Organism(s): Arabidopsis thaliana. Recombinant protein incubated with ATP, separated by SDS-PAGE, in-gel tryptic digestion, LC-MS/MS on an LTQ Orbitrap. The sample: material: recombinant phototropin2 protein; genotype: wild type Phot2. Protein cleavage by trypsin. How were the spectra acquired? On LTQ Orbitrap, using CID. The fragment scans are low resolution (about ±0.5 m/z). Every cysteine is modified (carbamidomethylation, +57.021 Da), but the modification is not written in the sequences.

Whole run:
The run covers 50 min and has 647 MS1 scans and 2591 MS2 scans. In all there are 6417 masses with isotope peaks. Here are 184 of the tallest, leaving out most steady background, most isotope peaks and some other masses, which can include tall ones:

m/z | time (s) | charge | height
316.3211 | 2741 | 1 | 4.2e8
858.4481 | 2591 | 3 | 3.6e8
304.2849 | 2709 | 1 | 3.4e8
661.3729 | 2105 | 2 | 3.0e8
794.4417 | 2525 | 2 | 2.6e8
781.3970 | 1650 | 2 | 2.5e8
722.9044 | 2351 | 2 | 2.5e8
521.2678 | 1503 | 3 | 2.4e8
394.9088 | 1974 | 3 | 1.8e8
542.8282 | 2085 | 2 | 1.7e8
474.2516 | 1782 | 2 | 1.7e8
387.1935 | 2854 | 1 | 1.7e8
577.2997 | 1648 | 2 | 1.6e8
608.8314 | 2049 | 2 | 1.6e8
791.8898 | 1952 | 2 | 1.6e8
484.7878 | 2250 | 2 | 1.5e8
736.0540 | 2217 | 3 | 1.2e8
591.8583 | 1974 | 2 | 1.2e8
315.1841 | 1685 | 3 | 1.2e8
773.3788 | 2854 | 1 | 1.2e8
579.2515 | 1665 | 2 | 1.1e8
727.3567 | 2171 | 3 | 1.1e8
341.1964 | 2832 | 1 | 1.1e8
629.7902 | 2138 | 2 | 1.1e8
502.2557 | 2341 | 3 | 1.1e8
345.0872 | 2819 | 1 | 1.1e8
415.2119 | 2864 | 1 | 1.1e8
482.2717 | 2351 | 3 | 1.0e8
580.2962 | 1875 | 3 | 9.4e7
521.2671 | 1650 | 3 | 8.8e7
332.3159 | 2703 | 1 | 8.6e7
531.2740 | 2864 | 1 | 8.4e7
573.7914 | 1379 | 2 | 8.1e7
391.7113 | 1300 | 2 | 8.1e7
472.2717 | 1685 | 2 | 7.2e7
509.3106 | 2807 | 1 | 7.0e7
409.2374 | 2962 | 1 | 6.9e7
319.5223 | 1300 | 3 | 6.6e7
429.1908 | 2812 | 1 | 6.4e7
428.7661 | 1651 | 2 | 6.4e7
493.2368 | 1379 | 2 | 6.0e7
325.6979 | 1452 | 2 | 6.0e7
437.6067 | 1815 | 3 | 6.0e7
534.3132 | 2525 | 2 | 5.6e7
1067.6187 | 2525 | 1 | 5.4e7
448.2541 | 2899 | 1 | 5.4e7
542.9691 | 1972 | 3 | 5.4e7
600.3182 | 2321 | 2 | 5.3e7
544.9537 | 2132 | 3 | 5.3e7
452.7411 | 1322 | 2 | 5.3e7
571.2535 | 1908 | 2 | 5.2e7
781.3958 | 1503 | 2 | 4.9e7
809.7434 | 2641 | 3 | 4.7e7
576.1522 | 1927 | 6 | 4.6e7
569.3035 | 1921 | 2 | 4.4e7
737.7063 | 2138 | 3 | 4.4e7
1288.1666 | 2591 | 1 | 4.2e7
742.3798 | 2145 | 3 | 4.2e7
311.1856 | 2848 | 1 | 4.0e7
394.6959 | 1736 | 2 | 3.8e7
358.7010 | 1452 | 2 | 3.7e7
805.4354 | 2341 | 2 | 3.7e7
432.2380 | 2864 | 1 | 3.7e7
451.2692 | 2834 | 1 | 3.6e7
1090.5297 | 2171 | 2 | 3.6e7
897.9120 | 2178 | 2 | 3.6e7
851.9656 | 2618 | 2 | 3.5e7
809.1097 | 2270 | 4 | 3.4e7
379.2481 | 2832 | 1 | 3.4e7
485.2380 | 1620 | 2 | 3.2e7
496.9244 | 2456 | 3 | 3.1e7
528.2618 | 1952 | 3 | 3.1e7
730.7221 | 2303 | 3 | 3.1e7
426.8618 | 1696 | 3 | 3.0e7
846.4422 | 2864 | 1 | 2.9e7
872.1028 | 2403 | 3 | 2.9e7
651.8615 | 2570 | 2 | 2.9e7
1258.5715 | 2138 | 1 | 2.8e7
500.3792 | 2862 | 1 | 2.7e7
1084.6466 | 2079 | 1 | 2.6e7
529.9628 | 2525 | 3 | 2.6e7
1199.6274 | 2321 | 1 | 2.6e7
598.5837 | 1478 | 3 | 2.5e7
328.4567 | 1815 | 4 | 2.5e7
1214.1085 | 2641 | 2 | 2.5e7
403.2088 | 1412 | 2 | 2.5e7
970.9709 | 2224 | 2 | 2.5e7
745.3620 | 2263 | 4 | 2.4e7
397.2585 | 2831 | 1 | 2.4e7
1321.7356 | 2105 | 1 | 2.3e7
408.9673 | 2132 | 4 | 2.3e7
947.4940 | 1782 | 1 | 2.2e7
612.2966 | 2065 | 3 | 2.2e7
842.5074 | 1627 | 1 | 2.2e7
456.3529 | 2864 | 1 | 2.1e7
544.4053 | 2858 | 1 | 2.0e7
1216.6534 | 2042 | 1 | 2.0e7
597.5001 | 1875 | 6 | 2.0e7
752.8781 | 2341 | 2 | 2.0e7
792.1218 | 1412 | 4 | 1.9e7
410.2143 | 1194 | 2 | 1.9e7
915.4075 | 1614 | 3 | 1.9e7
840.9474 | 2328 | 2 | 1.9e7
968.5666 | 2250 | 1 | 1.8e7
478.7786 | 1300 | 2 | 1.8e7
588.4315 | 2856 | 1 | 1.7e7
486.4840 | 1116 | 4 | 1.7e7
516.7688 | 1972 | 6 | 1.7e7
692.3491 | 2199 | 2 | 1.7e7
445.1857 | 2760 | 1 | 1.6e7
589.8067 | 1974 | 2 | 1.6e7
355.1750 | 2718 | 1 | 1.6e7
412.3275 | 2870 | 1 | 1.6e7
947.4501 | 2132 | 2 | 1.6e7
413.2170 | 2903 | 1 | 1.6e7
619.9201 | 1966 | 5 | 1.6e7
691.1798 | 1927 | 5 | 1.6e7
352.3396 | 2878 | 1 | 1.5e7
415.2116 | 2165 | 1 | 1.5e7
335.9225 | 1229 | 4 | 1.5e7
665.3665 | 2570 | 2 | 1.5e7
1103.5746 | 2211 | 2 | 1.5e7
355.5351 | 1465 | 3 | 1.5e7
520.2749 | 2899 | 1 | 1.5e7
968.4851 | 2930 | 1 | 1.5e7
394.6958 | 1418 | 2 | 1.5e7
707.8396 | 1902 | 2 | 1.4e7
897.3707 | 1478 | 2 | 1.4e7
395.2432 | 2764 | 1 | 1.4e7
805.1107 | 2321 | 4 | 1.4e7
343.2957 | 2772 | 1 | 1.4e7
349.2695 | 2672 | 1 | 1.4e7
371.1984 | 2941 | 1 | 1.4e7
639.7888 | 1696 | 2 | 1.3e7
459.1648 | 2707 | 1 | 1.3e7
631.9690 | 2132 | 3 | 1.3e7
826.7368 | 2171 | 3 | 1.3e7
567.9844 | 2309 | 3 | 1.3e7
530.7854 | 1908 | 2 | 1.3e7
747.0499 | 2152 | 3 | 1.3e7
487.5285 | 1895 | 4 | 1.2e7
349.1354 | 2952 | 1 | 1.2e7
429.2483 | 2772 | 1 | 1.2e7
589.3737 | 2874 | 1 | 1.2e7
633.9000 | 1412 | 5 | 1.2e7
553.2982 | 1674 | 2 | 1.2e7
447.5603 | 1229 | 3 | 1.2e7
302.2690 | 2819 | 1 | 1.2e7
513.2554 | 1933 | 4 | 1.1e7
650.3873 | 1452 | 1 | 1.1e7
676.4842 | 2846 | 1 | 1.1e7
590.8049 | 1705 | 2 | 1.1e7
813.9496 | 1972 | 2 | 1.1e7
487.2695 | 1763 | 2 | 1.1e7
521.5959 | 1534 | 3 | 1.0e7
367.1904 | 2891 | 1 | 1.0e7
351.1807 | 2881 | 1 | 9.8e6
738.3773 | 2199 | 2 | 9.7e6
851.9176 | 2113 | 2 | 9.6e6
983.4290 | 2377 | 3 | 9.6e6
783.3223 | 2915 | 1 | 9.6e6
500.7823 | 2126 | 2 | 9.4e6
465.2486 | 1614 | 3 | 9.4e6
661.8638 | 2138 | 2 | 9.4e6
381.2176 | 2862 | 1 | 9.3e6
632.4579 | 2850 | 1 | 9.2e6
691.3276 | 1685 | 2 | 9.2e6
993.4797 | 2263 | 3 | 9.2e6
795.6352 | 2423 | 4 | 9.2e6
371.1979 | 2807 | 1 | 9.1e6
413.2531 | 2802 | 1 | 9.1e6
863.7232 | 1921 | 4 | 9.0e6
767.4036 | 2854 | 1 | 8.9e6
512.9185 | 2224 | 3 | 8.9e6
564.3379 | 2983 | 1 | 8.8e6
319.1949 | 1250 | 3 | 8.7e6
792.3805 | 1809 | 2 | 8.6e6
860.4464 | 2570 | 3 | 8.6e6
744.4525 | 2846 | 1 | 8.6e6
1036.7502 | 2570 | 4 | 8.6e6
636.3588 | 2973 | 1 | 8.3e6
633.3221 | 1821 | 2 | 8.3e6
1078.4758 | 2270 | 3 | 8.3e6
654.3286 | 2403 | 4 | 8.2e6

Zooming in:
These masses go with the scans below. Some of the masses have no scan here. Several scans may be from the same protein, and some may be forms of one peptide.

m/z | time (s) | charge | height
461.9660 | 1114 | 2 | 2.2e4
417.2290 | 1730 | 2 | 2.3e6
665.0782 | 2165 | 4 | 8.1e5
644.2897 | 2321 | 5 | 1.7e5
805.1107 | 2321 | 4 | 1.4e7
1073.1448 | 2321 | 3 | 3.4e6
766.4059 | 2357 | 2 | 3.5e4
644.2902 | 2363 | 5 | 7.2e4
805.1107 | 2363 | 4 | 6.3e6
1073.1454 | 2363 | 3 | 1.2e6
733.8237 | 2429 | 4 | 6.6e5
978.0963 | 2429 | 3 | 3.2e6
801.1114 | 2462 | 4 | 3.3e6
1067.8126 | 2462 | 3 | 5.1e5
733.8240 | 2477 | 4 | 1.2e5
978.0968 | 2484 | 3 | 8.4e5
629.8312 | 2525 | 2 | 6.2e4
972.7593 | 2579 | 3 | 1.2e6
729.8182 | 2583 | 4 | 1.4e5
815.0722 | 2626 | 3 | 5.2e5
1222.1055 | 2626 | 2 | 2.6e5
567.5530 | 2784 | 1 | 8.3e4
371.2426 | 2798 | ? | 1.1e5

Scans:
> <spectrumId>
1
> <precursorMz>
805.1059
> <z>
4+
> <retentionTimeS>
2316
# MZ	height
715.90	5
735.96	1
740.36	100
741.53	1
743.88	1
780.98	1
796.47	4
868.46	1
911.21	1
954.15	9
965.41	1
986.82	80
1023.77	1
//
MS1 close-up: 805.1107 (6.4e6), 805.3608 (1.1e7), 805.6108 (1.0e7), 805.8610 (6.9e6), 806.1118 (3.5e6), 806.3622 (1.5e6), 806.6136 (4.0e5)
Annotation: none
Rank 1: no reliable match

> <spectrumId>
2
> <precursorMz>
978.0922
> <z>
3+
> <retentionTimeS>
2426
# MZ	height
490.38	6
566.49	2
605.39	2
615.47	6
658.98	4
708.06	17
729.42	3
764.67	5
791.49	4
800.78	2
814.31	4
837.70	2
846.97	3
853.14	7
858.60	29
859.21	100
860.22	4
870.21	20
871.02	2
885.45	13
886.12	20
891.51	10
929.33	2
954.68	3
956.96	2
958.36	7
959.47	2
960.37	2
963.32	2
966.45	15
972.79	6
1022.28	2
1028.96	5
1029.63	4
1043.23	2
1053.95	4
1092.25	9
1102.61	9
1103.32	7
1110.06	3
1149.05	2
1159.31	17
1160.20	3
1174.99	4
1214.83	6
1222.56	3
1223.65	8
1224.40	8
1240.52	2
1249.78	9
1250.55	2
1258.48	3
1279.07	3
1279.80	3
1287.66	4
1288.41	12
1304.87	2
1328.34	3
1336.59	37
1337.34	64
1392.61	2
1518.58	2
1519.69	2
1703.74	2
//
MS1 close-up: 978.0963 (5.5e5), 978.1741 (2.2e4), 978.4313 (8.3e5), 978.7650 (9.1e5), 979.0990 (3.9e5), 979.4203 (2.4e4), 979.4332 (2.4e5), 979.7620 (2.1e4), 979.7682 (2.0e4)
Annotation: {"490.38": "y4", "605.39": "y5", "615.47": "y9++", "658.98": "y11-H3PO4++", "708.06": "y11++", "729.42": "b6", "791.49": "y6", "859.21": "y21+++", "870.21": "y14-NH3++", "885.45": "y22-H2O+++", "891.51": "y22+++", "958.36": "y7", "959.47": "y7 13C", "1028.96": "y17++", "1102.61": "y18++", "1110.06": "y19-H3PO4++", "1159.31": "y19++", "1223.65": "y20++", "1287.66": "y22-H3PO4++", "1288.41": "y21++ or b11-H2O", "1336.59": "y22++", "1703.74": "b15"}
Rank 1: MEPEELM[Oxidation]LSTEVIGQRDS[Phospho]WDLSDR
ID confidence: probable, 95%
Runners-up: none
Protein: Phototropin-2 (PHOT2, P93025)

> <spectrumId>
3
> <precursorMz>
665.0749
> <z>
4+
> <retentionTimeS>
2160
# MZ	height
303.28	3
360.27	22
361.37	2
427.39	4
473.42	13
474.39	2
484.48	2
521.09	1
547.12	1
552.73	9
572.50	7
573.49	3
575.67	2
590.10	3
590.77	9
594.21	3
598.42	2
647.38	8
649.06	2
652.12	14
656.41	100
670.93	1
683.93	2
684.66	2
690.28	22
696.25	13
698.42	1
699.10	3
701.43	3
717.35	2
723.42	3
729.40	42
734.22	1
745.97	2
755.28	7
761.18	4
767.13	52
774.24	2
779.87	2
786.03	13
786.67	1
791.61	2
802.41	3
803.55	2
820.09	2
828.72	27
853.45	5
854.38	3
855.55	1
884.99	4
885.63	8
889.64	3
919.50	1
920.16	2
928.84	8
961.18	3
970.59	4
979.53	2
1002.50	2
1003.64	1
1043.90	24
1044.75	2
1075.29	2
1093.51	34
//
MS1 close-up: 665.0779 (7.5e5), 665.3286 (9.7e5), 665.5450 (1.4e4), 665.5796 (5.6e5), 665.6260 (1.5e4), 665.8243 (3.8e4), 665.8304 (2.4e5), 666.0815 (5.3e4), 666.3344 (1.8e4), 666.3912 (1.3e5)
Annotation: {"303.28": "y2", "360.27": "y3", "361.37": "y3 13C", "473.42": "y4", "474.39": "y4 13C", "552.73": "b13+++", "572.50": "y5", "573.49": "y5 13C", "590.77": "b14+++", "690.28": "b17-H2O+++ or b11-NH3++", "696.25": "b17+++ or y12++", "701.43": "y6", "729.40": "b18+++", "767.13": "b19+++", "786.03": "b20+++", "802.41": "y7", "803.55": "y7 13C", "828.72": "b13++ or b21+++", "884.99": "b14++", "889.64": "y8", "1043.90": "b17++"}
Rank 1: HEDLLRM[Oxidation]EPEELM[Oxidation]LSTEVIGQR
ID confidence: likely, 65%
Runners-up: none
Protein: Phototropin-2 (PHOT2, P93025), if the peptide is right

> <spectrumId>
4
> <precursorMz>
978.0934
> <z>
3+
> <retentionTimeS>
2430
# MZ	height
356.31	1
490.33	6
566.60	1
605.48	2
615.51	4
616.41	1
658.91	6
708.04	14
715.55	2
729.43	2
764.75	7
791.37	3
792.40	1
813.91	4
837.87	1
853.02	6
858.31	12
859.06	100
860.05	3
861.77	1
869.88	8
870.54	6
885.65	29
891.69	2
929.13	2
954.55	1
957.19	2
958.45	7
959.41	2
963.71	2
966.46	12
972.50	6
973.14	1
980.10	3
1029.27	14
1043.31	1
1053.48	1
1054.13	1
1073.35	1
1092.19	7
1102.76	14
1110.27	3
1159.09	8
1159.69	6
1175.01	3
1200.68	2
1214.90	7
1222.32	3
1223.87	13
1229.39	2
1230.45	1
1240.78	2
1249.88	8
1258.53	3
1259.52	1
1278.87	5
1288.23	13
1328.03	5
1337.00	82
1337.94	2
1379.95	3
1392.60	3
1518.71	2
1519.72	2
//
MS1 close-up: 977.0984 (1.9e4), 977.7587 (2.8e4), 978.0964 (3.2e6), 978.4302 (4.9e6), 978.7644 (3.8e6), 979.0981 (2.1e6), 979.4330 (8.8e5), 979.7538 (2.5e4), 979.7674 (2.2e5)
The same precursor as scan 2 and at about the same time. Shared peaks include that scan's y7, y9++, y11++, y17++, y18++, y19++, y20++ and y22++.
Annotation: {"490.33": "y4", "605.48": "y5", "615.51": "y9++", "658.91": "y11-H3PO4++", "708.04": "y11++", "729.43": "b6", "791.37": "y6", "792.40": "y6 13C", "813.91": "y13++", "858.31": "b7-H2O", "859.06": "y21+++ or y22-H3PO4+++", "885.65": "y22-H2O+++", "929.13": "y15++", "958.45": "y7", "959.41": "y7 13C", "980.10": "y17-H3PO4++", "1029.27": "y17++", "1102.76": "y18++", "1110.27": "y19-H3PO4++", "1159.09": "y19++", "1222.32": "b20++", "1223.87": "y20++", "1288.23": "y21++", "1337.00": "y22++", "1518.71": "b13", "1519.72": "b13 13C"}
Rank 1: MEPEELM[Oxidation]LSTEVIGQRDS[Phospho]WDLSDR
ID confidence: confident, 98%
Runners-up: none
Protein: Phototropin-2 (PHOT2, P93025)

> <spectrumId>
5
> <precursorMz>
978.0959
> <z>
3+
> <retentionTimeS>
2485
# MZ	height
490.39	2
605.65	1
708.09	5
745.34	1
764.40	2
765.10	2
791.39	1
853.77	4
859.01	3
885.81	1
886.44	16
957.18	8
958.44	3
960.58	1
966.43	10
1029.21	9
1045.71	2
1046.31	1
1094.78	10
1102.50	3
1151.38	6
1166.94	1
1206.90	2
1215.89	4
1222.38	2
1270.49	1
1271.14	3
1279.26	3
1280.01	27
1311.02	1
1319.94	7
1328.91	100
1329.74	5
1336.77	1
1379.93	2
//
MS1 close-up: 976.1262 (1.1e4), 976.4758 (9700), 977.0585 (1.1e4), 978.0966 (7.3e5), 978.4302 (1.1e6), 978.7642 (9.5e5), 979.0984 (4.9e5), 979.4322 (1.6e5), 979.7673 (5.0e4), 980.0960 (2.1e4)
The same precursor as scan 4. A modification may sit on another residue here, which would move the fragments between the two sites. The peaks in common include that scan's y4, y7, y11++ and y17++.
Annotation: {"490.39": "y4", "708.09": "y11++", "886.44": "y22+++", "958.44": "y7", "1029.21": "y17++", "1094.78": "y18++", "1102.50": "y19-H3PO4++", "1151.38": "y19++", "1215.89": "y20++", "1271.14": "y21-H2O++", "1280.01": "y21++ or y22-H3PO4++", "1328.91": "y22++"}
Rank 1: M[Oxidation]EPEELMLSTEVIGQRDS[Phospho]WDLSDR
ID confidence: probable, 90%
Runners-up: none
Protein: Phototropin-2 (PHOT2, P93025)

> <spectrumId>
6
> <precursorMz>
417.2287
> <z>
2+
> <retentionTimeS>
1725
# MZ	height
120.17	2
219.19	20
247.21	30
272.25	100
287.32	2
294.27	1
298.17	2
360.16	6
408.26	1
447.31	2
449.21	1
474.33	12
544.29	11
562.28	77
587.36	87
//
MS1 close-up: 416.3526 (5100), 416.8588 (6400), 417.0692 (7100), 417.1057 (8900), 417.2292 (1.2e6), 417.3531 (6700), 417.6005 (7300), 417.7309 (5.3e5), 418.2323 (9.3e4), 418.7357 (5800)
Annotation: {"219.19": "a2", "247.21": "b2", "272.25": "y2", "360.16": "b3", "447.31": "b4", "474.33": "y4", "544.29": "b5-H2O", "562.28": "b5", "587.36": "y5"}
Rank 1: FVISDPR
ID confidence: confident, 98%
Runners-up: none
Protein: Phototropin-2 (PHOT2, P93025)

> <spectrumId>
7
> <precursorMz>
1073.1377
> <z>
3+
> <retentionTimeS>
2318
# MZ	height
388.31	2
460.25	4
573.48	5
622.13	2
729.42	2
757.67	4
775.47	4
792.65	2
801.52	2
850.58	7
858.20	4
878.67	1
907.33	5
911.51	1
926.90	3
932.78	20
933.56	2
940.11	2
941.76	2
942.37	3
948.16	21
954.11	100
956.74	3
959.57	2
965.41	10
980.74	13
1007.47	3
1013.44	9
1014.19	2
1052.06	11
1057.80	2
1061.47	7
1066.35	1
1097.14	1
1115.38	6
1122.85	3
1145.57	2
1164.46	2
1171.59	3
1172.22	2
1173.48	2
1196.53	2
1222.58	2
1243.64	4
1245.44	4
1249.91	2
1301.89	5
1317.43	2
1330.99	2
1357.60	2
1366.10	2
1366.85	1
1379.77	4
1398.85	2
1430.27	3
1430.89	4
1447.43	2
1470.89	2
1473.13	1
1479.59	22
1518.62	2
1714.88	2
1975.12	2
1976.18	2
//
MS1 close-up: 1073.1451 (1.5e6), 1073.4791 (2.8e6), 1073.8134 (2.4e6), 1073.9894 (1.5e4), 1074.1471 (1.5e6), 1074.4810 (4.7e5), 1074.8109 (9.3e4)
Relative to scan 5, the neutral mass is about 285.13 Da heavier. Shifted by that mass, divided by the ion's charge: scan 5's y4 to 775.47 (y6 here), y7 to 1243.64 (y9 here), y11++ to 850.58 (y13++ here), y17++ to 1171.59 (y19++ here).
Annotation: {"388.31": "y6++", "460.25": "y3", "573.48": "y9-H3PO4++", "729.42": "b6", "775.47": "y6", "850.58": "y13++", "954.11": "y23+++ or y24-H3PO4+++", "956.74": "y15++", "980.74": "y24-H2O+++", "1122.85": "y19-H3PO4++", "1145.57": "y9-H3PO4", "1164.46": "b19++", "1171.59": "y19++", "1243.64": "y9", "1245.44": "y20++", "1301.89": "y21++", "1366.10": "y22++", "1379.77": "b23++", "1430.27": "y24-H3PO4++", "1479.59": "y24++", "1518.62": "b13", "1714.88": "y14-H3PO4"}
Rank 1: MEPEELM[Oxidation]LSTEVIGQRDS[Phospho]WDLSDRER
ID confidence: probable, 95%
Runners-up: none
Protein: Phototropin-2 (PHOT2, P93025)

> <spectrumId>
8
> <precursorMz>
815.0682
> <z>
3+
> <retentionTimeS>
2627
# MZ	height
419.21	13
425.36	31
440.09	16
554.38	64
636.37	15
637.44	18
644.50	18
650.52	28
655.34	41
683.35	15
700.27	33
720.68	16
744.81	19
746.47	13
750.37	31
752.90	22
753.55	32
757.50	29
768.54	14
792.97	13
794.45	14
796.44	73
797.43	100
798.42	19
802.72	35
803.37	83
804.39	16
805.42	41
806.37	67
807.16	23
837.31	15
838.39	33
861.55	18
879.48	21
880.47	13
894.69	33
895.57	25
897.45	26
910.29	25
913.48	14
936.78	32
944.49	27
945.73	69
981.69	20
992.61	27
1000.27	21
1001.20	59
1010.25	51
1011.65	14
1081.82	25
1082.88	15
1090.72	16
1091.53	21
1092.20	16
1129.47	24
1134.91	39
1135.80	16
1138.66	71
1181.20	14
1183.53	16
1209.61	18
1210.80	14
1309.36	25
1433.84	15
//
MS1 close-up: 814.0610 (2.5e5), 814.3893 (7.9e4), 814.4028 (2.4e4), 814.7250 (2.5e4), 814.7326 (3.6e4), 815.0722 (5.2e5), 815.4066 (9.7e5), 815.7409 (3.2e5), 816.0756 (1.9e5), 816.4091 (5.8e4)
Annotation: none
Rank 1: no reliable match

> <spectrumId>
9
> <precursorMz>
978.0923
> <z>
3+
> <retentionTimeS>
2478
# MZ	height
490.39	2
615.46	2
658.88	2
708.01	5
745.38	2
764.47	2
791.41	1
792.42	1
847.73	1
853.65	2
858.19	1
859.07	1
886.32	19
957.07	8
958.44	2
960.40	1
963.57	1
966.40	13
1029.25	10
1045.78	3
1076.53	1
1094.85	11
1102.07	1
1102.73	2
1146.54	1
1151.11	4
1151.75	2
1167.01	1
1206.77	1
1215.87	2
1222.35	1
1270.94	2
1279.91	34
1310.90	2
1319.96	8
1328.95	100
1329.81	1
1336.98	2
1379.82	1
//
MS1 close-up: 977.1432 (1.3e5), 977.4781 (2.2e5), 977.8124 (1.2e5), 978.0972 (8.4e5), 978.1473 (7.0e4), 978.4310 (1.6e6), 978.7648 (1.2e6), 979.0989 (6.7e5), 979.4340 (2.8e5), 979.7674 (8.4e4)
Same precursor as scan 2. A modification may sit on another residue here, which would move the fragments between the two sites. Shared peaks include that scan's y4, y11++ and y17++.
Annotation: {"490.39": "y4", "708.01": "y11++", "886.32": "y22+++", "1029.25": "y17++", "1045.78": "y18-H3PO4++", "1094.85": "y18++", "1151.11": "y19++", "1215.87": "y20++", "1279.91": "y22-H3PO4++ or y21++", "1328.95": "y22++"}
Rank 1: M[Oxidation]EPEELMLSTEVIGQRDS[Phospho]WDLSDR
ID confidence: probable, 90%
Runners-up: M[Oxidation]EPEELMLSTEVIGQRDSWDLS[Phospho]DR, unlikely, 5%
Protein: Phototropin-2 (PHOT2, P93025)

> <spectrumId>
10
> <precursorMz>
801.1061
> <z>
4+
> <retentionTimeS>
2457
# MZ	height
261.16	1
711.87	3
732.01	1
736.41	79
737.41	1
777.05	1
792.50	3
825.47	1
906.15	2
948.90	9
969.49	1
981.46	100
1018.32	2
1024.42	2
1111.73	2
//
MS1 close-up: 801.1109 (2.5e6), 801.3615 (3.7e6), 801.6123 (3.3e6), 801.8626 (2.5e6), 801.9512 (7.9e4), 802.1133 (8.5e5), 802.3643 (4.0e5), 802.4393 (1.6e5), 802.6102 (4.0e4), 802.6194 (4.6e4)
Annotation: none
Rank 1: none found

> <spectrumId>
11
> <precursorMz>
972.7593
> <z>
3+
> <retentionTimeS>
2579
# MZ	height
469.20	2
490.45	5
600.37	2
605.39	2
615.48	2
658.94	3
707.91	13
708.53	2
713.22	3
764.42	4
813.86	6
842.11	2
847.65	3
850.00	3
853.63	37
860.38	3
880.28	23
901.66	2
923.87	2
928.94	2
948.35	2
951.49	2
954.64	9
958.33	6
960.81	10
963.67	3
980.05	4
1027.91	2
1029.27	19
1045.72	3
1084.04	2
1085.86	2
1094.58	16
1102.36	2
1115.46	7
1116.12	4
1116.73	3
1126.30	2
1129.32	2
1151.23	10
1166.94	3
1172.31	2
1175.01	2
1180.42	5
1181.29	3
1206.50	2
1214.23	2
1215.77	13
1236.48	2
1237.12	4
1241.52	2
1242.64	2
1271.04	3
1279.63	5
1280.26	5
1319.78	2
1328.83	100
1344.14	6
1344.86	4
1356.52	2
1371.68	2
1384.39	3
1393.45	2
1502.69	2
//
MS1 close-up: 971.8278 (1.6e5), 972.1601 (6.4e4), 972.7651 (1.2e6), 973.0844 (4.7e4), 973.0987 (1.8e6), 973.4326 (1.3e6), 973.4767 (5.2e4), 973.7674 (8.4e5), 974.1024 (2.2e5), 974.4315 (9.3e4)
Relative to scan 2, the neutral mass is about 16.00 Da lighter. Recurring here: that scan's y4, y7, y11++ and y17++. Shifted by that mass, divided by the ion's charge: that scan's y18++ to 1094.58, y19++ to 1151.23, y20++ to 1215.77, y22++ to 1328.83.
Annotation: {"469.20": "b4-H2O", "490.45": "y4", "658.94": "y11-H3PO4++", "707.91": "y11++", "764.42": "y12++", "813.86": "y13++", "853.63": "y22-H3PO4+++ or y21+++", "880.28": "y15-H3PO4++ or y22-H2O+++", "958.33": "y7", "1029.27": "y17++", "1045.72": "y18-H3PO4++", "1094.58": "y18++", "1151.23": "y19++", "1215.77": "y20++", "1279.63": "y22-H3PO4++", "1328.83": "y22++", "1344.14": "y23-H3PO4++", "1502.69": "b13"}
Rank 1: MEPEELMLSTEVIGQRDS[Phospho]WDLSDR
ID confidence: probable, 85%
Runners-up: MEPEELMLSTEVIGQRDSWDLS[Phospho]DR, unlikely, 5%
Protein: Phototropin-2 (PHOT2, P93025)

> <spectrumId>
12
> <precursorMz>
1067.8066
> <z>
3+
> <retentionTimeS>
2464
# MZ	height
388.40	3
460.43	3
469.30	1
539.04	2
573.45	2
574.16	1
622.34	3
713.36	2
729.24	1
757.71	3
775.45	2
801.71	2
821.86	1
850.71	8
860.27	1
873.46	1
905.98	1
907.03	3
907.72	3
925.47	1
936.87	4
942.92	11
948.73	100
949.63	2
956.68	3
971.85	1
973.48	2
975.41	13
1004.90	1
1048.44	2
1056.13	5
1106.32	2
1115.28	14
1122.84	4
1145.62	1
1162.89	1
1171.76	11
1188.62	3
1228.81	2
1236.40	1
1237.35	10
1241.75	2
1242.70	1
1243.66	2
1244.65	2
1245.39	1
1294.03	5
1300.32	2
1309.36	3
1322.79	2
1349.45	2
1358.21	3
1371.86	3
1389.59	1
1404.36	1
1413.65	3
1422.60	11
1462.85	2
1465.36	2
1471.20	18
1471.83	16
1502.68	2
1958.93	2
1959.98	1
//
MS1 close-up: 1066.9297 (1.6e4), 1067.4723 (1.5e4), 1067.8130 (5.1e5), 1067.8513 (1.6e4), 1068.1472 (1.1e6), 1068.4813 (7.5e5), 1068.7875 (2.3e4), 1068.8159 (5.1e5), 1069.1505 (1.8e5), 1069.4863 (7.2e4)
Compared with scan 7, the neutral mass is about 15.99 Da lighter. Recurring here: that scan's y3, y6, y6++, y13++, y15++ and y19++. Moved by the same mass, divided by the ion's charge: scan 7's b13 to 1502.68, y20++ to 1237.35, y21++ to 1294.03, y22++ to 1358.21, y24++ to 1471.20.
Annotation: {"388.40": "y6++", "460.43": "y3", "539.04": "y8++", "573.45": "y9-H3PO4++", "622.34": "y9++", "757.71": "y11++", "775.45": "y6", "801.71": "y13-H3PO4++", "850.71": "y13++", "907.03": "y14++", "907.72": "y15-H3PO4++", "942.92": "y23-H2O+++", "948.73": "y23+++ or y24-H3PO4+++", "956.68": "y15++", "973.48": "b8", "975.41": "y24-H2O+++", "1115.28": "y18++", "1122.84": "y19-H3PO4++", "1145.62": "y9-H3PO4", "1171.76": "y19++", "1237.35": "y20++", "1244.65": "y21-H3PO4++", "1294.03": "y21++", "1309.36": "y22-H3PO4++", "1358.21": "y22++", "1413.65": "y23-H2O++", "1422.60": "y23++", "1471.20": "y24++", "1502.68": "b13", "1958.93": "b17", "1959.98": "b17 13C"}
Rank 1: MEPEELMLSTEVIGQRDS[Phospho]WDLSDRER
ID confidence: probable, 95%
Runners-up: none
Protein: Phototropin-2 (PHOT2, P93025)

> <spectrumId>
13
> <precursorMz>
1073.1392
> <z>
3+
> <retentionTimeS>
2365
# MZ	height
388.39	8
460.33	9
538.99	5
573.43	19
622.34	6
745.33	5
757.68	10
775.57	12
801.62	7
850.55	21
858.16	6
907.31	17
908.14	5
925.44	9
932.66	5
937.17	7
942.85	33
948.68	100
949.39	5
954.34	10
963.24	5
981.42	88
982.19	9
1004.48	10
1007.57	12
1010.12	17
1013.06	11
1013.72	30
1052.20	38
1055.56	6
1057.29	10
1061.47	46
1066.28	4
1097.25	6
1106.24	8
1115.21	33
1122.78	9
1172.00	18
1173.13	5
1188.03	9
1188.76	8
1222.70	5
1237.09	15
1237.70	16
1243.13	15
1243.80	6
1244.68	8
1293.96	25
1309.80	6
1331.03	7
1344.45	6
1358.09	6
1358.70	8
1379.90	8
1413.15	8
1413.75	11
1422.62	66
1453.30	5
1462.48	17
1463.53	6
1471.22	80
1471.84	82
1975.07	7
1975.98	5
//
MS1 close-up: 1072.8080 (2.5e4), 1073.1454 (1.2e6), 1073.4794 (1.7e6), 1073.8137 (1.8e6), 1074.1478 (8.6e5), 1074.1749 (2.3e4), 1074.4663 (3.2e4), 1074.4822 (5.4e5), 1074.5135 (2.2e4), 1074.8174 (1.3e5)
The same precursor as scan 7. A modification may sit on another residue here, which would move the fragments between the two sites. Shared peaks include that scan's b23++, y3, y6++, y13++ and y19++.
Annotation: {"388.39": "y6++", "460.33": "y3", "573.43": "y9-H3PO4++", "622.34": "y9++", "745.33": "b6", "775.57": "y6 or y19-H2O+++", "801.62": "y13-H3PO4++", "850.55": "y13++", "907.31": "y14++ or y15-H3PO4++", "948.68": "y24-H3PO4+++ or y23+++", "981.42": "y24+++", "1066.28": "y18-H3PO4++", "1106.24": "y18-H2O++", "1115.21": "y18++", "1122.78": "y19-H3PO4++", "1172.00": "y19++", "1188.03": "y20-H3PO4++", "1237.09": "y20++", "1244.68": "y21-H3PO4++", "1293.96": "y21++", "1331.03": "b23-H3PO4++", "1358.09": "y22++", "1379.90": "b23++", "1413.75": "y23-H2O++", "1422.62": "y23++", "1462.48": "y24-H2O++ or y24-NH3++", "1471.22": "y24++", "1975.07": "b17", "1975.98": "b17 13C"}
Rank 1: M[Oxidation]EPEELMLSTEVIGQRDS[Phospho]WDLSDRER
ID confidence: probable, 90%
Runners-up: none
Protein: Phototropin-2 (PHOT2, P93025)

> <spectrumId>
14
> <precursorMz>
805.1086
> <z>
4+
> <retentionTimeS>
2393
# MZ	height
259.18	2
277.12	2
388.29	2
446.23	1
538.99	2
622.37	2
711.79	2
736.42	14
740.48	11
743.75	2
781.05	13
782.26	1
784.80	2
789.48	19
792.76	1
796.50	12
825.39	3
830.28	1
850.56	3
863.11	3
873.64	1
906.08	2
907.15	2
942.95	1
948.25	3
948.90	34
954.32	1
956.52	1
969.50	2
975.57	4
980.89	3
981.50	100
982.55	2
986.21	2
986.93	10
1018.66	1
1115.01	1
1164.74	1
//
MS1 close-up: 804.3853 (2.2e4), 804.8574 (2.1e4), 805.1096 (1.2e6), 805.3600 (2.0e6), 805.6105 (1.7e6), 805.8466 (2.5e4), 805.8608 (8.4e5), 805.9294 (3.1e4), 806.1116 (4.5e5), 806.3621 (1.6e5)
Annotation: {"781.05": "precursor-H3PO4++++", "825.39": "y20+++", "850.56": "y13++", "863.11": "y21+++", "906.08": "y22+++", "907.15": "y14++", "948.90": "y23+++", "981.50": "y24+++"}
Rank 1: M[Oxidation]EPEELMLSTEVIGQRDS[Phospho]WDLSDRER
ID confidence: likely, 70%
Runners-up: M[Oxidation]EPEELMLSTEVIGQRDSWDLS[Phospho]DRER, unlikely, 10%; MEPEELM[Oxidation]LSTEVIGQRDS[Phospho]WDLSDRER, unlikely, 10%
Protein: Phototropin-2 (PHOT2, P93025)

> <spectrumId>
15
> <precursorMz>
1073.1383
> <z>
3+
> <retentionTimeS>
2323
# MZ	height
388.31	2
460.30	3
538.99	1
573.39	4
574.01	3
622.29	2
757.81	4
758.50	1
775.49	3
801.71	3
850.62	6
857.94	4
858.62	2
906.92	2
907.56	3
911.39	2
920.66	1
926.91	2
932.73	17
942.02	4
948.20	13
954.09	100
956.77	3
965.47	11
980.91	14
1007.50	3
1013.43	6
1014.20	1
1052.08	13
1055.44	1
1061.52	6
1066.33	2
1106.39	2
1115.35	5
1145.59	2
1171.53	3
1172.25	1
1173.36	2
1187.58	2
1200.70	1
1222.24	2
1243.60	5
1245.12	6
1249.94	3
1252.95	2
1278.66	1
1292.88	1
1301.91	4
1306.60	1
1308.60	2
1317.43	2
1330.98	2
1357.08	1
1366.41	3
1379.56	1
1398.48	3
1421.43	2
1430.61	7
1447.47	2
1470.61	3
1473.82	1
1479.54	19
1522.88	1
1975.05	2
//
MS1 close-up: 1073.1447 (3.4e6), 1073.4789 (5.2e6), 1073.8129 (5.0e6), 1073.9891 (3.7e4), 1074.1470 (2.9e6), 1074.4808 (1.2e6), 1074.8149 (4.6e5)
Same precursor as scan 7 and at about the same time. Recurring here: scan 7's y9, y13++, y15++, y19++, y20++, y21++, y22++ and y24++.
Annotation: {"388.31": "y6++", "460.30": "y3", "573.39": "y9-H3PO4++", "622.29": "y9++", "757.81": "y11++", "775.49": "y6", "801.71": "y13-H3PO4++", "850.62": "y13++", "857.94": "y14-H3PO4++", "948.20": "y15-NH3++ or y23-H2O+++", "954.09": "y23+++ or y24-H3PO4+++", "956.77": "y15++", "980.91": "y24-NH3+++ or y24-H2O+++", "1145.59": "y9-H3PO4", "1171.53": "y19++", "1222.24": "b20++", "1243.60": "y9", "1245.12": "y20++", "1301.91": "y21++", "1330.98": "b23-H3PO4++", "1366.41": "y22++", "1479.54": "y24++"}
Rank 1: MEPEELM[Oxidation]LSTEVIGQRDS[Phospho]WDLSDRER
ID confidence: confident, 98%
Runners-up: none
Protein: Phototropin-2 (PHOT2, P93025)

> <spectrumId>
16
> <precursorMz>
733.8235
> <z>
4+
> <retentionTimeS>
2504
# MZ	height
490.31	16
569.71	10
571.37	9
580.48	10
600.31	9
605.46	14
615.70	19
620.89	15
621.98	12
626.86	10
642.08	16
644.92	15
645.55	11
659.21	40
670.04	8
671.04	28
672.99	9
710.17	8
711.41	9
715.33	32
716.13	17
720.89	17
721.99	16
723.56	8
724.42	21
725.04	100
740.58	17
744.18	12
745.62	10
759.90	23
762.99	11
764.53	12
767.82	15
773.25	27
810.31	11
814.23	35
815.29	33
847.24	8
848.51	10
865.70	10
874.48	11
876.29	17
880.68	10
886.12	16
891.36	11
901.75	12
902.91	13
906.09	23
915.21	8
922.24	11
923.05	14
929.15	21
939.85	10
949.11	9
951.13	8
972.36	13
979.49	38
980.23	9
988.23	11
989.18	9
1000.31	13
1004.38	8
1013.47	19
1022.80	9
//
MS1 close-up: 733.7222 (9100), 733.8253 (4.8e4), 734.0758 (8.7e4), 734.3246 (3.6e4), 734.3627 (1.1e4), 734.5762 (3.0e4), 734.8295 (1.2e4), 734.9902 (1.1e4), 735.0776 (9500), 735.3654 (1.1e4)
Same neutral mass as scan 4, in a different charge state. Recurring here: that scan's y4, y5, y13++ and y15++.
Annotation: {"490.31": "y4", "605.46": "y5", "715.33": "y12-H3PO4++", "759.90": "b13++", "764.53": "y12++", "814.23": "y13++", "876.29": "b7", "929.15": "y15++", "988.23": "b17++"}
Rank 1: MEPEELM[Oxidation]LSTEVIGQRDS[Phospho]WDLSDR
ID confidence: possible, 55%
Runners-up: M[Oxidation]EPEELMLSTEVIGQRDS[Phospho]WDLSDR, unlikely, 30%; MEP[Oxidation]EELMLSTEVIGQRDS[Phospho]WDLSDR, unlikely, 5%
Protein: Phototropin-2 (PHOT2, P93025)

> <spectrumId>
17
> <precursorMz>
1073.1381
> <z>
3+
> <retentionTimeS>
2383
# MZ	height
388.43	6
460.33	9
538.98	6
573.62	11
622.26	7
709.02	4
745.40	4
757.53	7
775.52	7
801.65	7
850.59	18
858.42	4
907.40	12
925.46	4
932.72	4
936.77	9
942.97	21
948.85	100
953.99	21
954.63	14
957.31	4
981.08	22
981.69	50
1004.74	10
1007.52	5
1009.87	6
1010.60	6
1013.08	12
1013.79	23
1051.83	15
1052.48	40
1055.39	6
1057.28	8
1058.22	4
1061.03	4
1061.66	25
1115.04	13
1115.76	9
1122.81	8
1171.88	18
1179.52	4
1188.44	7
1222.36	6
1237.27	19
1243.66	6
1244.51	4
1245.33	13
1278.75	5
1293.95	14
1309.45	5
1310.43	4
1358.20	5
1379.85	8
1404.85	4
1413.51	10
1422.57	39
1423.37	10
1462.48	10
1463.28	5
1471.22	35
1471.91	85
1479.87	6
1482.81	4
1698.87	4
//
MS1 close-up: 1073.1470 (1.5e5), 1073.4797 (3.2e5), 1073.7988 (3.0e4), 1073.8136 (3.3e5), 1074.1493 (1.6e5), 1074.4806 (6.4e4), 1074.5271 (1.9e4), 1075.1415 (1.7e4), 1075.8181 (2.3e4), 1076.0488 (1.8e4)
The same precursor as scan 15. A modification may sit on another residue here, which would move the fragments between the two sites. The peaks in common include scan 15's b20++, y3, y6, y6++, y9, y9++, y13++ and y19++.
Annotation: {"388.43": "y6++", "460.33": "y3", "573.62": "y9-H3PO4++", "622.26": "y9++", "745.40": "b6", "775.52": "y6", "801.65": "y13-H3PO4++", "850.59": "y13++", "907.40": "y14++ or y15-H3PO4++", "942.97": "y23-H2O+++", "948.85": "y23+++ or y24-H3PO4+++", "981.08": "y24+++", "1115.04": "y18++", "1115.76": "b19-H3PO4++", "1122.81": "y19-H3PO4++", "1171.88": "y19++", "1222.36": "b20++", "1237.27": "y20++", "1243.66": "y9", "1244.51": "y9 13C", "1278.75": "b21++", "1293.95": "y21++", "1309.45": "y22-H3PO4++", "1358.20": "y22++", "1379.85": "b23++", "1422.57": "y23++", "1462.48": "y24-H2O++ or y24-NH3++", "1471.22": "y24++"}
Rank 1: M[Oxidation]EPEELMLSTEVIGQRDS[Phospho]WDLSDRER
ID confidence: probable, 85%
Runners-up: none
Protein: Phototropin-2 (PHOT2, P93025)

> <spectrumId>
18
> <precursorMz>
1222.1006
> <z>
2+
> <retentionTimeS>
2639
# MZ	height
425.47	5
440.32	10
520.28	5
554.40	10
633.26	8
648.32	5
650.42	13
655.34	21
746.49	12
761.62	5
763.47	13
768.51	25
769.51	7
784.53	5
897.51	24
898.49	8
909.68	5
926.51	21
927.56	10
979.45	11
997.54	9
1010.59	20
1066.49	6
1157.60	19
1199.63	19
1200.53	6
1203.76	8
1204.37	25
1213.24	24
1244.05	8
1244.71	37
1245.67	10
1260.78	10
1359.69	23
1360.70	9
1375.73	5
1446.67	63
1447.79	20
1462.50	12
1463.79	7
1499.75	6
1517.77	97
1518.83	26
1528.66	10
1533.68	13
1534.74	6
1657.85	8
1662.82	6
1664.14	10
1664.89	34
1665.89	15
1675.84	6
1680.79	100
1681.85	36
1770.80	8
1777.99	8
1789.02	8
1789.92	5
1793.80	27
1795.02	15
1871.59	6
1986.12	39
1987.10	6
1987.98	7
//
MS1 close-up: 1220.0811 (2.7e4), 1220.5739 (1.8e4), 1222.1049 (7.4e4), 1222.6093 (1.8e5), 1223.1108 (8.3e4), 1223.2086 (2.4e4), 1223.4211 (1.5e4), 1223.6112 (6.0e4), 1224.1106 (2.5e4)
Annotation: none
Rank 1: no confident match

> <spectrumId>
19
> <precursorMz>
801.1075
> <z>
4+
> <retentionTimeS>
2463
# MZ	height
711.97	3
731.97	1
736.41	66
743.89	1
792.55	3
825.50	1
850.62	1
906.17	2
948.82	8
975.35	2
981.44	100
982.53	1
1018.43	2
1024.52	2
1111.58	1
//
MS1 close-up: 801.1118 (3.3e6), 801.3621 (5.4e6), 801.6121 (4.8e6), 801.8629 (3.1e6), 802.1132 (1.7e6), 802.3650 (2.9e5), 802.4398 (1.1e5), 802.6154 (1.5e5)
Annotation: none
Rank 1: unassigned

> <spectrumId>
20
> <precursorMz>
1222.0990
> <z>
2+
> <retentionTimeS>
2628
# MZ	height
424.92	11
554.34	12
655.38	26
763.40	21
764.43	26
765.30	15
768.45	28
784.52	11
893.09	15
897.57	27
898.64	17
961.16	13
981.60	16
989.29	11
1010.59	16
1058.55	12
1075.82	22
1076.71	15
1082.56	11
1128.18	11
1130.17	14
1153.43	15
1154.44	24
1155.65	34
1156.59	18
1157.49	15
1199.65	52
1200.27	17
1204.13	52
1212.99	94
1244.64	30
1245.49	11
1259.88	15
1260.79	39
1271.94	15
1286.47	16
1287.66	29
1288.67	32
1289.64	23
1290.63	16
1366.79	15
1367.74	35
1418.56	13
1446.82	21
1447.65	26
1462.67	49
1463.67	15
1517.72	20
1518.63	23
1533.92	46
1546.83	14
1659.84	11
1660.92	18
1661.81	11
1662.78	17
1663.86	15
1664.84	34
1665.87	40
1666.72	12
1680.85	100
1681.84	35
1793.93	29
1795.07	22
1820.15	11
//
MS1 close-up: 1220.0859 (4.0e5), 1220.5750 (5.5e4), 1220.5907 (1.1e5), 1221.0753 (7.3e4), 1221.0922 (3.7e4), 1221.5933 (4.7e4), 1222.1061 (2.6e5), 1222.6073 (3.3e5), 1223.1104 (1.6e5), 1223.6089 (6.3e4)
Annotation: none
Rank 1: unidentified

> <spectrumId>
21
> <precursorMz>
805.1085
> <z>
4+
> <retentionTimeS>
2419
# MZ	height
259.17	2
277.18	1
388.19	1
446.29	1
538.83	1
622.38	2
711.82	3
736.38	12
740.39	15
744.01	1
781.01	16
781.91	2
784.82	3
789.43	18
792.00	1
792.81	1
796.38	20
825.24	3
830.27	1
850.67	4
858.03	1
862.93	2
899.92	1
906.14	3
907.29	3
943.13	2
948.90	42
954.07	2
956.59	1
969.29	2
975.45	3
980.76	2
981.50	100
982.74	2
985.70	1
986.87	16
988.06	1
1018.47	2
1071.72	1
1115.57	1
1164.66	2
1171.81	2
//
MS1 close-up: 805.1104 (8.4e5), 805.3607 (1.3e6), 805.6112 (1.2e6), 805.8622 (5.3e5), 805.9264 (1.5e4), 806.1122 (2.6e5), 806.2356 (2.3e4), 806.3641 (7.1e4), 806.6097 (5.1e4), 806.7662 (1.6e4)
Annotation: {"781.01": "precursor-H3PO4++++", "825.24": "y20+++", "850.67": "y13++", "862.93": "y21+++", "906.14": "y22+++", "948.90": "y23+++", "981.50": "y24+++"}
Rank 1: M[Oxidation]EPEELMLSTEVIGQRDS[Phospho]WDLSDRER
ID confidence: likely, 70%
Runners-up: MEPEELM[Oxidation]LSTEVIGQRDS[Phospho]WDLSDRER, unlikely, 10%
Protein: Phototropin-2 (PHOT2, P93025)

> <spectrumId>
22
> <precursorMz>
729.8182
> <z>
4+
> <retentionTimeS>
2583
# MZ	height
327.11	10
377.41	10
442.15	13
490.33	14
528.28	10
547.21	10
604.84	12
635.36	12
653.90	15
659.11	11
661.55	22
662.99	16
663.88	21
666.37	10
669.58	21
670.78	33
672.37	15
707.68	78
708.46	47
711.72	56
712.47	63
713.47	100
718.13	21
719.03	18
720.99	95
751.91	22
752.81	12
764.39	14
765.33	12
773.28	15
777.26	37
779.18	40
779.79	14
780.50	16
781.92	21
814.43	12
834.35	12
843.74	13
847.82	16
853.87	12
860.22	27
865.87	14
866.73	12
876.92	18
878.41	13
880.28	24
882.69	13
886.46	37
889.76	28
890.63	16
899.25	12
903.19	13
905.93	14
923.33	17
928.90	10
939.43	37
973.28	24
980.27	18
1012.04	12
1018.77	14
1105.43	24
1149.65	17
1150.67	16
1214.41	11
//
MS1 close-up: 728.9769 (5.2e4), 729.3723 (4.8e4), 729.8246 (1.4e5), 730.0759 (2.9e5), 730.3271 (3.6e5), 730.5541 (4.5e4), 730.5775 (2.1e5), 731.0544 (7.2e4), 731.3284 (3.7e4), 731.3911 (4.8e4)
The same neutral mass as scan 11, in a different charge state and at about the same time. Recurring here: that scan's y4, y11++ and y12++.
Annotation: {"490.33": "y4", "707.68": "y11++", "751.91": "b13++", "764.39": "y12++", "780.50": "b14++", "860.22": "b7 or y7-H3PO4", "878.41": "y14++", "886.46": "y22+++", "928.90": "y15++", "973.28": "b8", "980.27": "b17++ or y17-H3PO4++", "1214.41": "b20++"}
Rank 1: MEPEELMLSTEVIGQRDS[Phospho]WDLSDR
ID confidence: probable, 85%
Runners-up: none
Protein: Phototropin-2 (PHOT2, P93025)

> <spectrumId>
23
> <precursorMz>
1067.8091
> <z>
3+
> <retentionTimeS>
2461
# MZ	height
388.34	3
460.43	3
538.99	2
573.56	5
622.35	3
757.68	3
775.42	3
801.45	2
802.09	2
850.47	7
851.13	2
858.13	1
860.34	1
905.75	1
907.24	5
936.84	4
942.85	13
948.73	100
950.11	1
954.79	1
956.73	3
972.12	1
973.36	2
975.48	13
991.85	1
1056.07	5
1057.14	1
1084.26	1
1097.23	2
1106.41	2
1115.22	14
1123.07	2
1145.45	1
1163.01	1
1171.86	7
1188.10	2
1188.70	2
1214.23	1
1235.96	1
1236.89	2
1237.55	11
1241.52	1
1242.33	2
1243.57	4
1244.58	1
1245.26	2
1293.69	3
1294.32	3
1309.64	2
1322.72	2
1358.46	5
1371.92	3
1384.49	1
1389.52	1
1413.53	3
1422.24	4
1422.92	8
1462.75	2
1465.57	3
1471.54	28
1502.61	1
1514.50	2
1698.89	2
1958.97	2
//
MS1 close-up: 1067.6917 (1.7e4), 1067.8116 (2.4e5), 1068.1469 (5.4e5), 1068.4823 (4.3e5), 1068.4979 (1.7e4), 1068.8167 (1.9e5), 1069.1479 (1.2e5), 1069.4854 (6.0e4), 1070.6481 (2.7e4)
The same precursor as scan 12 and at about the same time. Shared peaks include scan 12's y14++, y15++, y18++, y19++, y20++, y21++, y23++ and y24++.
Annotation: {"388.34": "y6++", "460.43": "y3", "573.56": "y9-H3PO4++", "622.35": "y9++", "775.42": "y6", "850.47": "y13++", "907.24": "y14++", "942.85": "y23-H2O+++", "948.73": "y24-H3PO4+++ or y23+++", "956.73": "y15++", "973.36": "b8", "975.48": "y24-H2O+++", "1115.22": "y18++", "1171.86": "y19++", "1188.10": "y20-H3PO4++", "1237.55": "y20++", "1243.57": "y9", "1244.58": "y9 13C", "1293.69": "y21++", "1371.92": "b23++", "1422.24": "y24-H3PO4++", "1422.92": "y23++", "1465.57": "b25-H3PO4++", "1471.54": "y24++", "1958.97": "b17"}
Rank 1: MEPEELMLSTEVIGQRDS[Phospho]WDLSDRER
ID confidence: probable, 95%
Runners-up: none
Protein: Phototropin-2 (PHOT2, P93025)

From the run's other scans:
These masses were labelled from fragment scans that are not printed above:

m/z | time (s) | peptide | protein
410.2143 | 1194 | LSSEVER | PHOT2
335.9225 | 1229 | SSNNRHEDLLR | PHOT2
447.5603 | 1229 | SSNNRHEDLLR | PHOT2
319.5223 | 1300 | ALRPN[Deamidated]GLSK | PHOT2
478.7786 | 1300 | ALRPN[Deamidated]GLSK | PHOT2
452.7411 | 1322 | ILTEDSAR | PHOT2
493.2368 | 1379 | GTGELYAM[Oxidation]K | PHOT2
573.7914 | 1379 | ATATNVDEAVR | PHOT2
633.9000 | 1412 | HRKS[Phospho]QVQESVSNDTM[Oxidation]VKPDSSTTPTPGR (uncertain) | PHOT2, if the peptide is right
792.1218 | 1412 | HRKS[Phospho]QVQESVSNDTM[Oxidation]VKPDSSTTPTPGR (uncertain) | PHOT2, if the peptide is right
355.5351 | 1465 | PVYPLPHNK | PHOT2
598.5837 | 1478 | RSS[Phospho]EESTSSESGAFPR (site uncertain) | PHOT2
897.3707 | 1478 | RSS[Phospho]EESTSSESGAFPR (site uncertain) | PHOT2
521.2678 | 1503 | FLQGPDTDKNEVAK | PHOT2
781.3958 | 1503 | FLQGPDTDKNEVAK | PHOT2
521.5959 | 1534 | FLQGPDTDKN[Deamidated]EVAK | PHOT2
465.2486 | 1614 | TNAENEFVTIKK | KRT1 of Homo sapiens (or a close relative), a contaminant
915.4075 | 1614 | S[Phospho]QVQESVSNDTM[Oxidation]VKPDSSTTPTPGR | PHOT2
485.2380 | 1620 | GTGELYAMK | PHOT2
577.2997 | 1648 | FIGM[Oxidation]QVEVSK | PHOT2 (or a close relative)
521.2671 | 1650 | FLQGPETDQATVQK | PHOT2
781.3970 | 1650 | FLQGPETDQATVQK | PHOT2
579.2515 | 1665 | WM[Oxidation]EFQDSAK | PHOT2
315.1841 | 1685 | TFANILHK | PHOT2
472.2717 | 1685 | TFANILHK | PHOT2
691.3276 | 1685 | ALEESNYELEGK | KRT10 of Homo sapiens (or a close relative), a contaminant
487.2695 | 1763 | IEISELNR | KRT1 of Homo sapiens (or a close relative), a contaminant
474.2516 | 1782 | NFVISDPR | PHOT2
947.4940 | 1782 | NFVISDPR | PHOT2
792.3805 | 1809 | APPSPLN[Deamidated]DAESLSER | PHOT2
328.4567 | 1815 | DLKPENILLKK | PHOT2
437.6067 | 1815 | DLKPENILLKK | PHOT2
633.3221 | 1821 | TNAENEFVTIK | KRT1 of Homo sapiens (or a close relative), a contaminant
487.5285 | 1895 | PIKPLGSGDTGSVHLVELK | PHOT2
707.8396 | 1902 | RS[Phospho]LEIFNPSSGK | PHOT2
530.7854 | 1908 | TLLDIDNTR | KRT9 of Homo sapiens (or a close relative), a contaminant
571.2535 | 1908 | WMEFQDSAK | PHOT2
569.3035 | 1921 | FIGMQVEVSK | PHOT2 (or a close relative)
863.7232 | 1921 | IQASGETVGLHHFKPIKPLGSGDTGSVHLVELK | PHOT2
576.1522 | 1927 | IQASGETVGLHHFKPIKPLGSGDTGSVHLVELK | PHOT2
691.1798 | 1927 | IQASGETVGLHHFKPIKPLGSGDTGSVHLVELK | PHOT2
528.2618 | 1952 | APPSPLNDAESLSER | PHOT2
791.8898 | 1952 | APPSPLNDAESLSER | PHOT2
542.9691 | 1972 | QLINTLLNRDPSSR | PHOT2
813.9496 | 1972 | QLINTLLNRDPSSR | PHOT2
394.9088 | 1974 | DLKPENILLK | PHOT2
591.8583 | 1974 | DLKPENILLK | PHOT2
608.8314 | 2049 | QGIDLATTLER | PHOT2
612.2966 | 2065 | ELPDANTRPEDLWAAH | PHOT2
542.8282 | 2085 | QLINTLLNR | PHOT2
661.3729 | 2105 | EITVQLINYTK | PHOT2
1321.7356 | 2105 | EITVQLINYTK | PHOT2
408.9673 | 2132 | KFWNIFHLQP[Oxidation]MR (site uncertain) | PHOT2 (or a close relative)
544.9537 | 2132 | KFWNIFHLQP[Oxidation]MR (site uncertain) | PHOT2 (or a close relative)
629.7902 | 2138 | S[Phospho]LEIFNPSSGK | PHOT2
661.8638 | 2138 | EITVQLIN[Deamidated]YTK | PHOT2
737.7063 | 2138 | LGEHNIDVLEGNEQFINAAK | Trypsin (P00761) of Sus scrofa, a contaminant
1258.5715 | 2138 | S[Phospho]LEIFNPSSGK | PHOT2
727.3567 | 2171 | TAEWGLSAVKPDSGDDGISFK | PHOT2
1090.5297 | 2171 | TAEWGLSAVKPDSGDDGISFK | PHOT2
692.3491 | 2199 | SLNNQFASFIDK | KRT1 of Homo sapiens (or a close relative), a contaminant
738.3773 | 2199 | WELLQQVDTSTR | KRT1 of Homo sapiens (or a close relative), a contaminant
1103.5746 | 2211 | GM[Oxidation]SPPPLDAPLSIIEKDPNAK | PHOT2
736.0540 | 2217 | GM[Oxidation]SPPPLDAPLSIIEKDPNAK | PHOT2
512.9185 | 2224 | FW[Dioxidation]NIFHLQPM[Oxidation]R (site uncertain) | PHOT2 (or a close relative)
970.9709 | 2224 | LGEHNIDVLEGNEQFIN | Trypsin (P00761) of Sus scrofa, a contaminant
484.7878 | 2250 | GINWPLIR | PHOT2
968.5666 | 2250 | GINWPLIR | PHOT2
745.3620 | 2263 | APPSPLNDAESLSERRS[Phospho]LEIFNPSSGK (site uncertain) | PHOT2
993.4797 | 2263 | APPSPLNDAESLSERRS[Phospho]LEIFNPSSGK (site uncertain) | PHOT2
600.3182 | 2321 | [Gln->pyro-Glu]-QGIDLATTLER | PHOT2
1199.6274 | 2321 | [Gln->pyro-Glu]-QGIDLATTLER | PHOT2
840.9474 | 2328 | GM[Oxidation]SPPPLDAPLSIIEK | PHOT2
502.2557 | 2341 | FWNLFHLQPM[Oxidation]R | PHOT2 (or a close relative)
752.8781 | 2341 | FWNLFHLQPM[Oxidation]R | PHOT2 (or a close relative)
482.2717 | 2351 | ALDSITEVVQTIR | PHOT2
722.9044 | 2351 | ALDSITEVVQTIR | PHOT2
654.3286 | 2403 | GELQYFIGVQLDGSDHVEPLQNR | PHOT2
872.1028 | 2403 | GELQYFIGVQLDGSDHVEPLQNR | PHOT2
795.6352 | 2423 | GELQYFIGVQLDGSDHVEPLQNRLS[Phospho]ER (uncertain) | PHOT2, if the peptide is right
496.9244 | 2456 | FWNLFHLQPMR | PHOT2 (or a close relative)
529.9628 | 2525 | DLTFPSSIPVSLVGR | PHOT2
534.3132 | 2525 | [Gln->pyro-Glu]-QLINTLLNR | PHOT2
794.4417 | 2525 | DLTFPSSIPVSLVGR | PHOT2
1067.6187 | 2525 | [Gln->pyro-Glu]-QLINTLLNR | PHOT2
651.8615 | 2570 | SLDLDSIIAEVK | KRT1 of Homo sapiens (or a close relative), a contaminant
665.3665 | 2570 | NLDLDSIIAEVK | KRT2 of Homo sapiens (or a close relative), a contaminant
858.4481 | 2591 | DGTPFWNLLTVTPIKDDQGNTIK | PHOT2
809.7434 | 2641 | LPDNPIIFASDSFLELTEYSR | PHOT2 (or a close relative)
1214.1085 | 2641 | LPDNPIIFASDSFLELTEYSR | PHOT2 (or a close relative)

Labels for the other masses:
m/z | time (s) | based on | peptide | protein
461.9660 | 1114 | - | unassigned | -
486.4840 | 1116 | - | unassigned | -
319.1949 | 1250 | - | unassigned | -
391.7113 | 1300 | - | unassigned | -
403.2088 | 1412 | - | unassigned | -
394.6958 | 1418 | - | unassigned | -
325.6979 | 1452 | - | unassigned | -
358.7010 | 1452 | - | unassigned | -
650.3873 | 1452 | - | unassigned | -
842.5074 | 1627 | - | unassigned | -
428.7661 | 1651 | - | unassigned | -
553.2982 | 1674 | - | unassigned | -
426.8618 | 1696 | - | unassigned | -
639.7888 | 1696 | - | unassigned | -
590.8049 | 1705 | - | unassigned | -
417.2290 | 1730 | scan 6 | FVISDPR | PHOT2
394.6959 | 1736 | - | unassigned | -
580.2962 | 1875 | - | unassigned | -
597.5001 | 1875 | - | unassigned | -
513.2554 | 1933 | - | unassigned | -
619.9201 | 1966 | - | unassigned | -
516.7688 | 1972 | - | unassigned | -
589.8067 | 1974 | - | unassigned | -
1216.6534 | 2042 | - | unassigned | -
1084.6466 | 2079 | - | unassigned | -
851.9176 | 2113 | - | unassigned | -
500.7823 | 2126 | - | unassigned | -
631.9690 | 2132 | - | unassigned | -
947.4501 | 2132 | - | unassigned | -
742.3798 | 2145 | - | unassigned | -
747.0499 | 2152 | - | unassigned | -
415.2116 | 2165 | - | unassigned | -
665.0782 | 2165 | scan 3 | HEDLLRM[Oxidation]EPEELM[Oxidation]LSTEVIGQR (uncertain) | PHOT2, if the peptide is right
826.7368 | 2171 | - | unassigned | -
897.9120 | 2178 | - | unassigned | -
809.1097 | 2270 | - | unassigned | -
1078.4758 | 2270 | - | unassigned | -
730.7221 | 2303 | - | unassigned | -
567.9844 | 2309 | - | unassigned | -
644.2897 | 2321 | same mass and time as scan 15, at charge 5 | MEPEELM[Oxidation]LSTEVIGQRDS[Phospho]WDLSDRER | PHOT2
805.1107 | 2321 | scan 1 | unassigned | -
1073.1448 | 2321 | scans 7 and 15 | MEPEELM[Oxidation]LSTEVIGQRDS[Phospho]WDLSDRER | PHOT2
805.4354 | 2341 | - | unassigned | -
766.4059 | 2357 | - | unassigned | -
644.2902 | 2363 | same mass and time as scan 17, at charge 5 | M[Oxidation]EPEELMLSTEVIGQRDS[Phospho]WDLSDRER | PHOT2
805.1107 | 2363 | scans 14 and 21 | M[Oxidation]EPEELMLSTEVIGQRDS[Phospho]WDLSDRER (site uncertain) | PHOT2
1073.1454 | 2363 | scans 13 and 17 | M[Oxidation]EPEELMLSTEVIGQRDS[Phospho]WDLSDRER | PHOT2
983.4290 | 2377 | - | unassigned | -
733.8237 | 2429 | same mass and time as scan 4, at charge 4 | MEPEELM[Oxidation]LSTEVIGQRDS[Phospho]WDLSDR | PHOT2
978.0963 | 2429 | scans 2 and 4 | MEPEELM[Oxidation]LSTEVIGQRDS[Phospho]WDLSDR | PHOT2
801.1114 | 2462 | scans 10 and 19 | unassigned | -
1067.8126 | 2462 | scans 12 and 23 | MEPEELMLSTEVIGQRDS[Phospho]WDLSDRER | PHOT2
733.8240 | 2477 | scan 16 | MEPEELM[Oxidation]LSTEVIGQRDS[Phospho]WDLSDR (site uncertain) | PHOT2
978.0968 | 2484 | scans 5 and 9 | M[Oxidation]EPEELMLSTEVIGQRDS[Phospho]WDLSDR | PHOT2
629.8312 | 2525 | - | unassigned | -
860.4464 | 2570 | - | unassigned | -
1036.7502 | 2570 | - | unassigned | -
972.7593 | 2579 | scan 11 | MEPEELMLSTEVIGQRDS[Phospho]WDLSDR (site uncertain) | PHOT2
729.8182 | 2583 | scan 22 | MEPEELMLSTEVIGQRDS[Phospho]WDLSDR | PHOT2
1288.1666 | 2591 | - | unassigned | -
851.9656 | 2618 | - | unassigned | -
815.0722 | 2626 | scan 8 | unassigned | -
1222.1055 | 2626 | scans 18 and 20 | unassigned | -
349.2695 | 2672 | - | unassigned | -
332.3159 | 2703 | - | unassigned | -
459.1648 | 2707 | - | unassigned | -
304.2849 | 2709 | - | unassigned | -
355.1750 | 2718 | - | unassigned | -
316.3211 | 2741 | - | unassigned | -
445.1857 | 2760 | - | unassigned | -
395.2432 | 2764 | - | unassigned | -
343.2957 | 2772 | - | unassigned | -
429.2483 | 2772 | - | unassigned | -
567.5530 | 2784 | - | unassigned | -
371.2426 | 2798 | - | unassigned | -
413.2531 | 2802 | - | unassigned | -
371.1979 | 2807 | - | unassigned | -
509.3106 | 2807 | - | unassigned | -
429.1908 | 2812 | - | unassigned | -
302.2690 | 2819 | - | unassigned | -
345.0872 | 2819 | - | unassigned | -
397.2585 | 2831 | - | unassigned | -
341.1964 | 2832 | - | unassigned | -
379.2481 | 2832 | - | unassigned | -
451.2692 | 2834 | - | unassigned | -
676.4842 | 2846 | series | likely a PEG-type polymer or detergent, one of a series with steps of C2H4O | -
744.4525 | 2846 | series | likely a PEG-type polymer or detergent, one of a series with steps of C2H4O | -
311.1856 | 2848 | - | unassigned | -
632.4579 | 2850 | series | likely a PEG-type polymer or detergent, one of a series with steps of C2H4O | -
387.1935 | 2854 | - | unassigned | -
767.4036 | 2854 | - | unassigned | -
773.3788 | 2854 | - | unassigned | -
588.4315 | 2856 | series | likely a PEG-type polymer or detergent, one of a series with steps of C2H4O | -
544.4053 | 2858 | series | likely a PEG-type polymer or detergent, one of a series with steps of C2H4O | -
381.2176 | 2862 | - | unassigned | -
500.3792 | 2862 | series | likely a PEG-type polymer or detergent, one of a series with steps of C2H4O | -
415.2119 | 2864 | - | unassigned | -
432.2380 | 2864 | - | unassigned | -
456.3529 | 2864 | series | likely a PEG-type polymer or detergent, one of a series with steps of C2H4O | -
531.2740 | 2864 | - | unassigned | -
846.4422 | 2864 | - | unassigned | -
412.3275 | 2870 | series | likely a PEG-type polymer or detergent, one of a series with steps of C2H4O | -
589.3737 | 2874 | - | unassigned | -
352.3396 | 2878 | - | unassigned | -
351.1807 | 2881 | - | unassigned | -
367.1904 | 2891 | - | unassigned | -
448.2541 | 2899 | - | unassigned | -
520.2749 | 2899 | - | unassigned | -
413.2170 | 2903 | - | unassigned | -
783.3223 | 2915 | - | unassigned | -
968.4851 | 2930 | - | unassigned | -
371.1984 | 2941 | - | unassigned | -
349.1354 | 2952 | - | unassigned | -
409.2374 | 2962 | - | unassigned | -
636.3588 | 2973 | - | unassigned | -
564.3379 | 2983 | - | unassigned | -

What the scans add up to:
- Scans 2, 4, 5, 6, 7, 9, 11, 12, 13, 14, 15, 16, 17, 21, 22 and 23: 3 peptides of Phototropin-2 (PHOT2, P93025). These scans cover residues 347-372 and 391-397 of its 915 residues. Scan 3 may belong here too.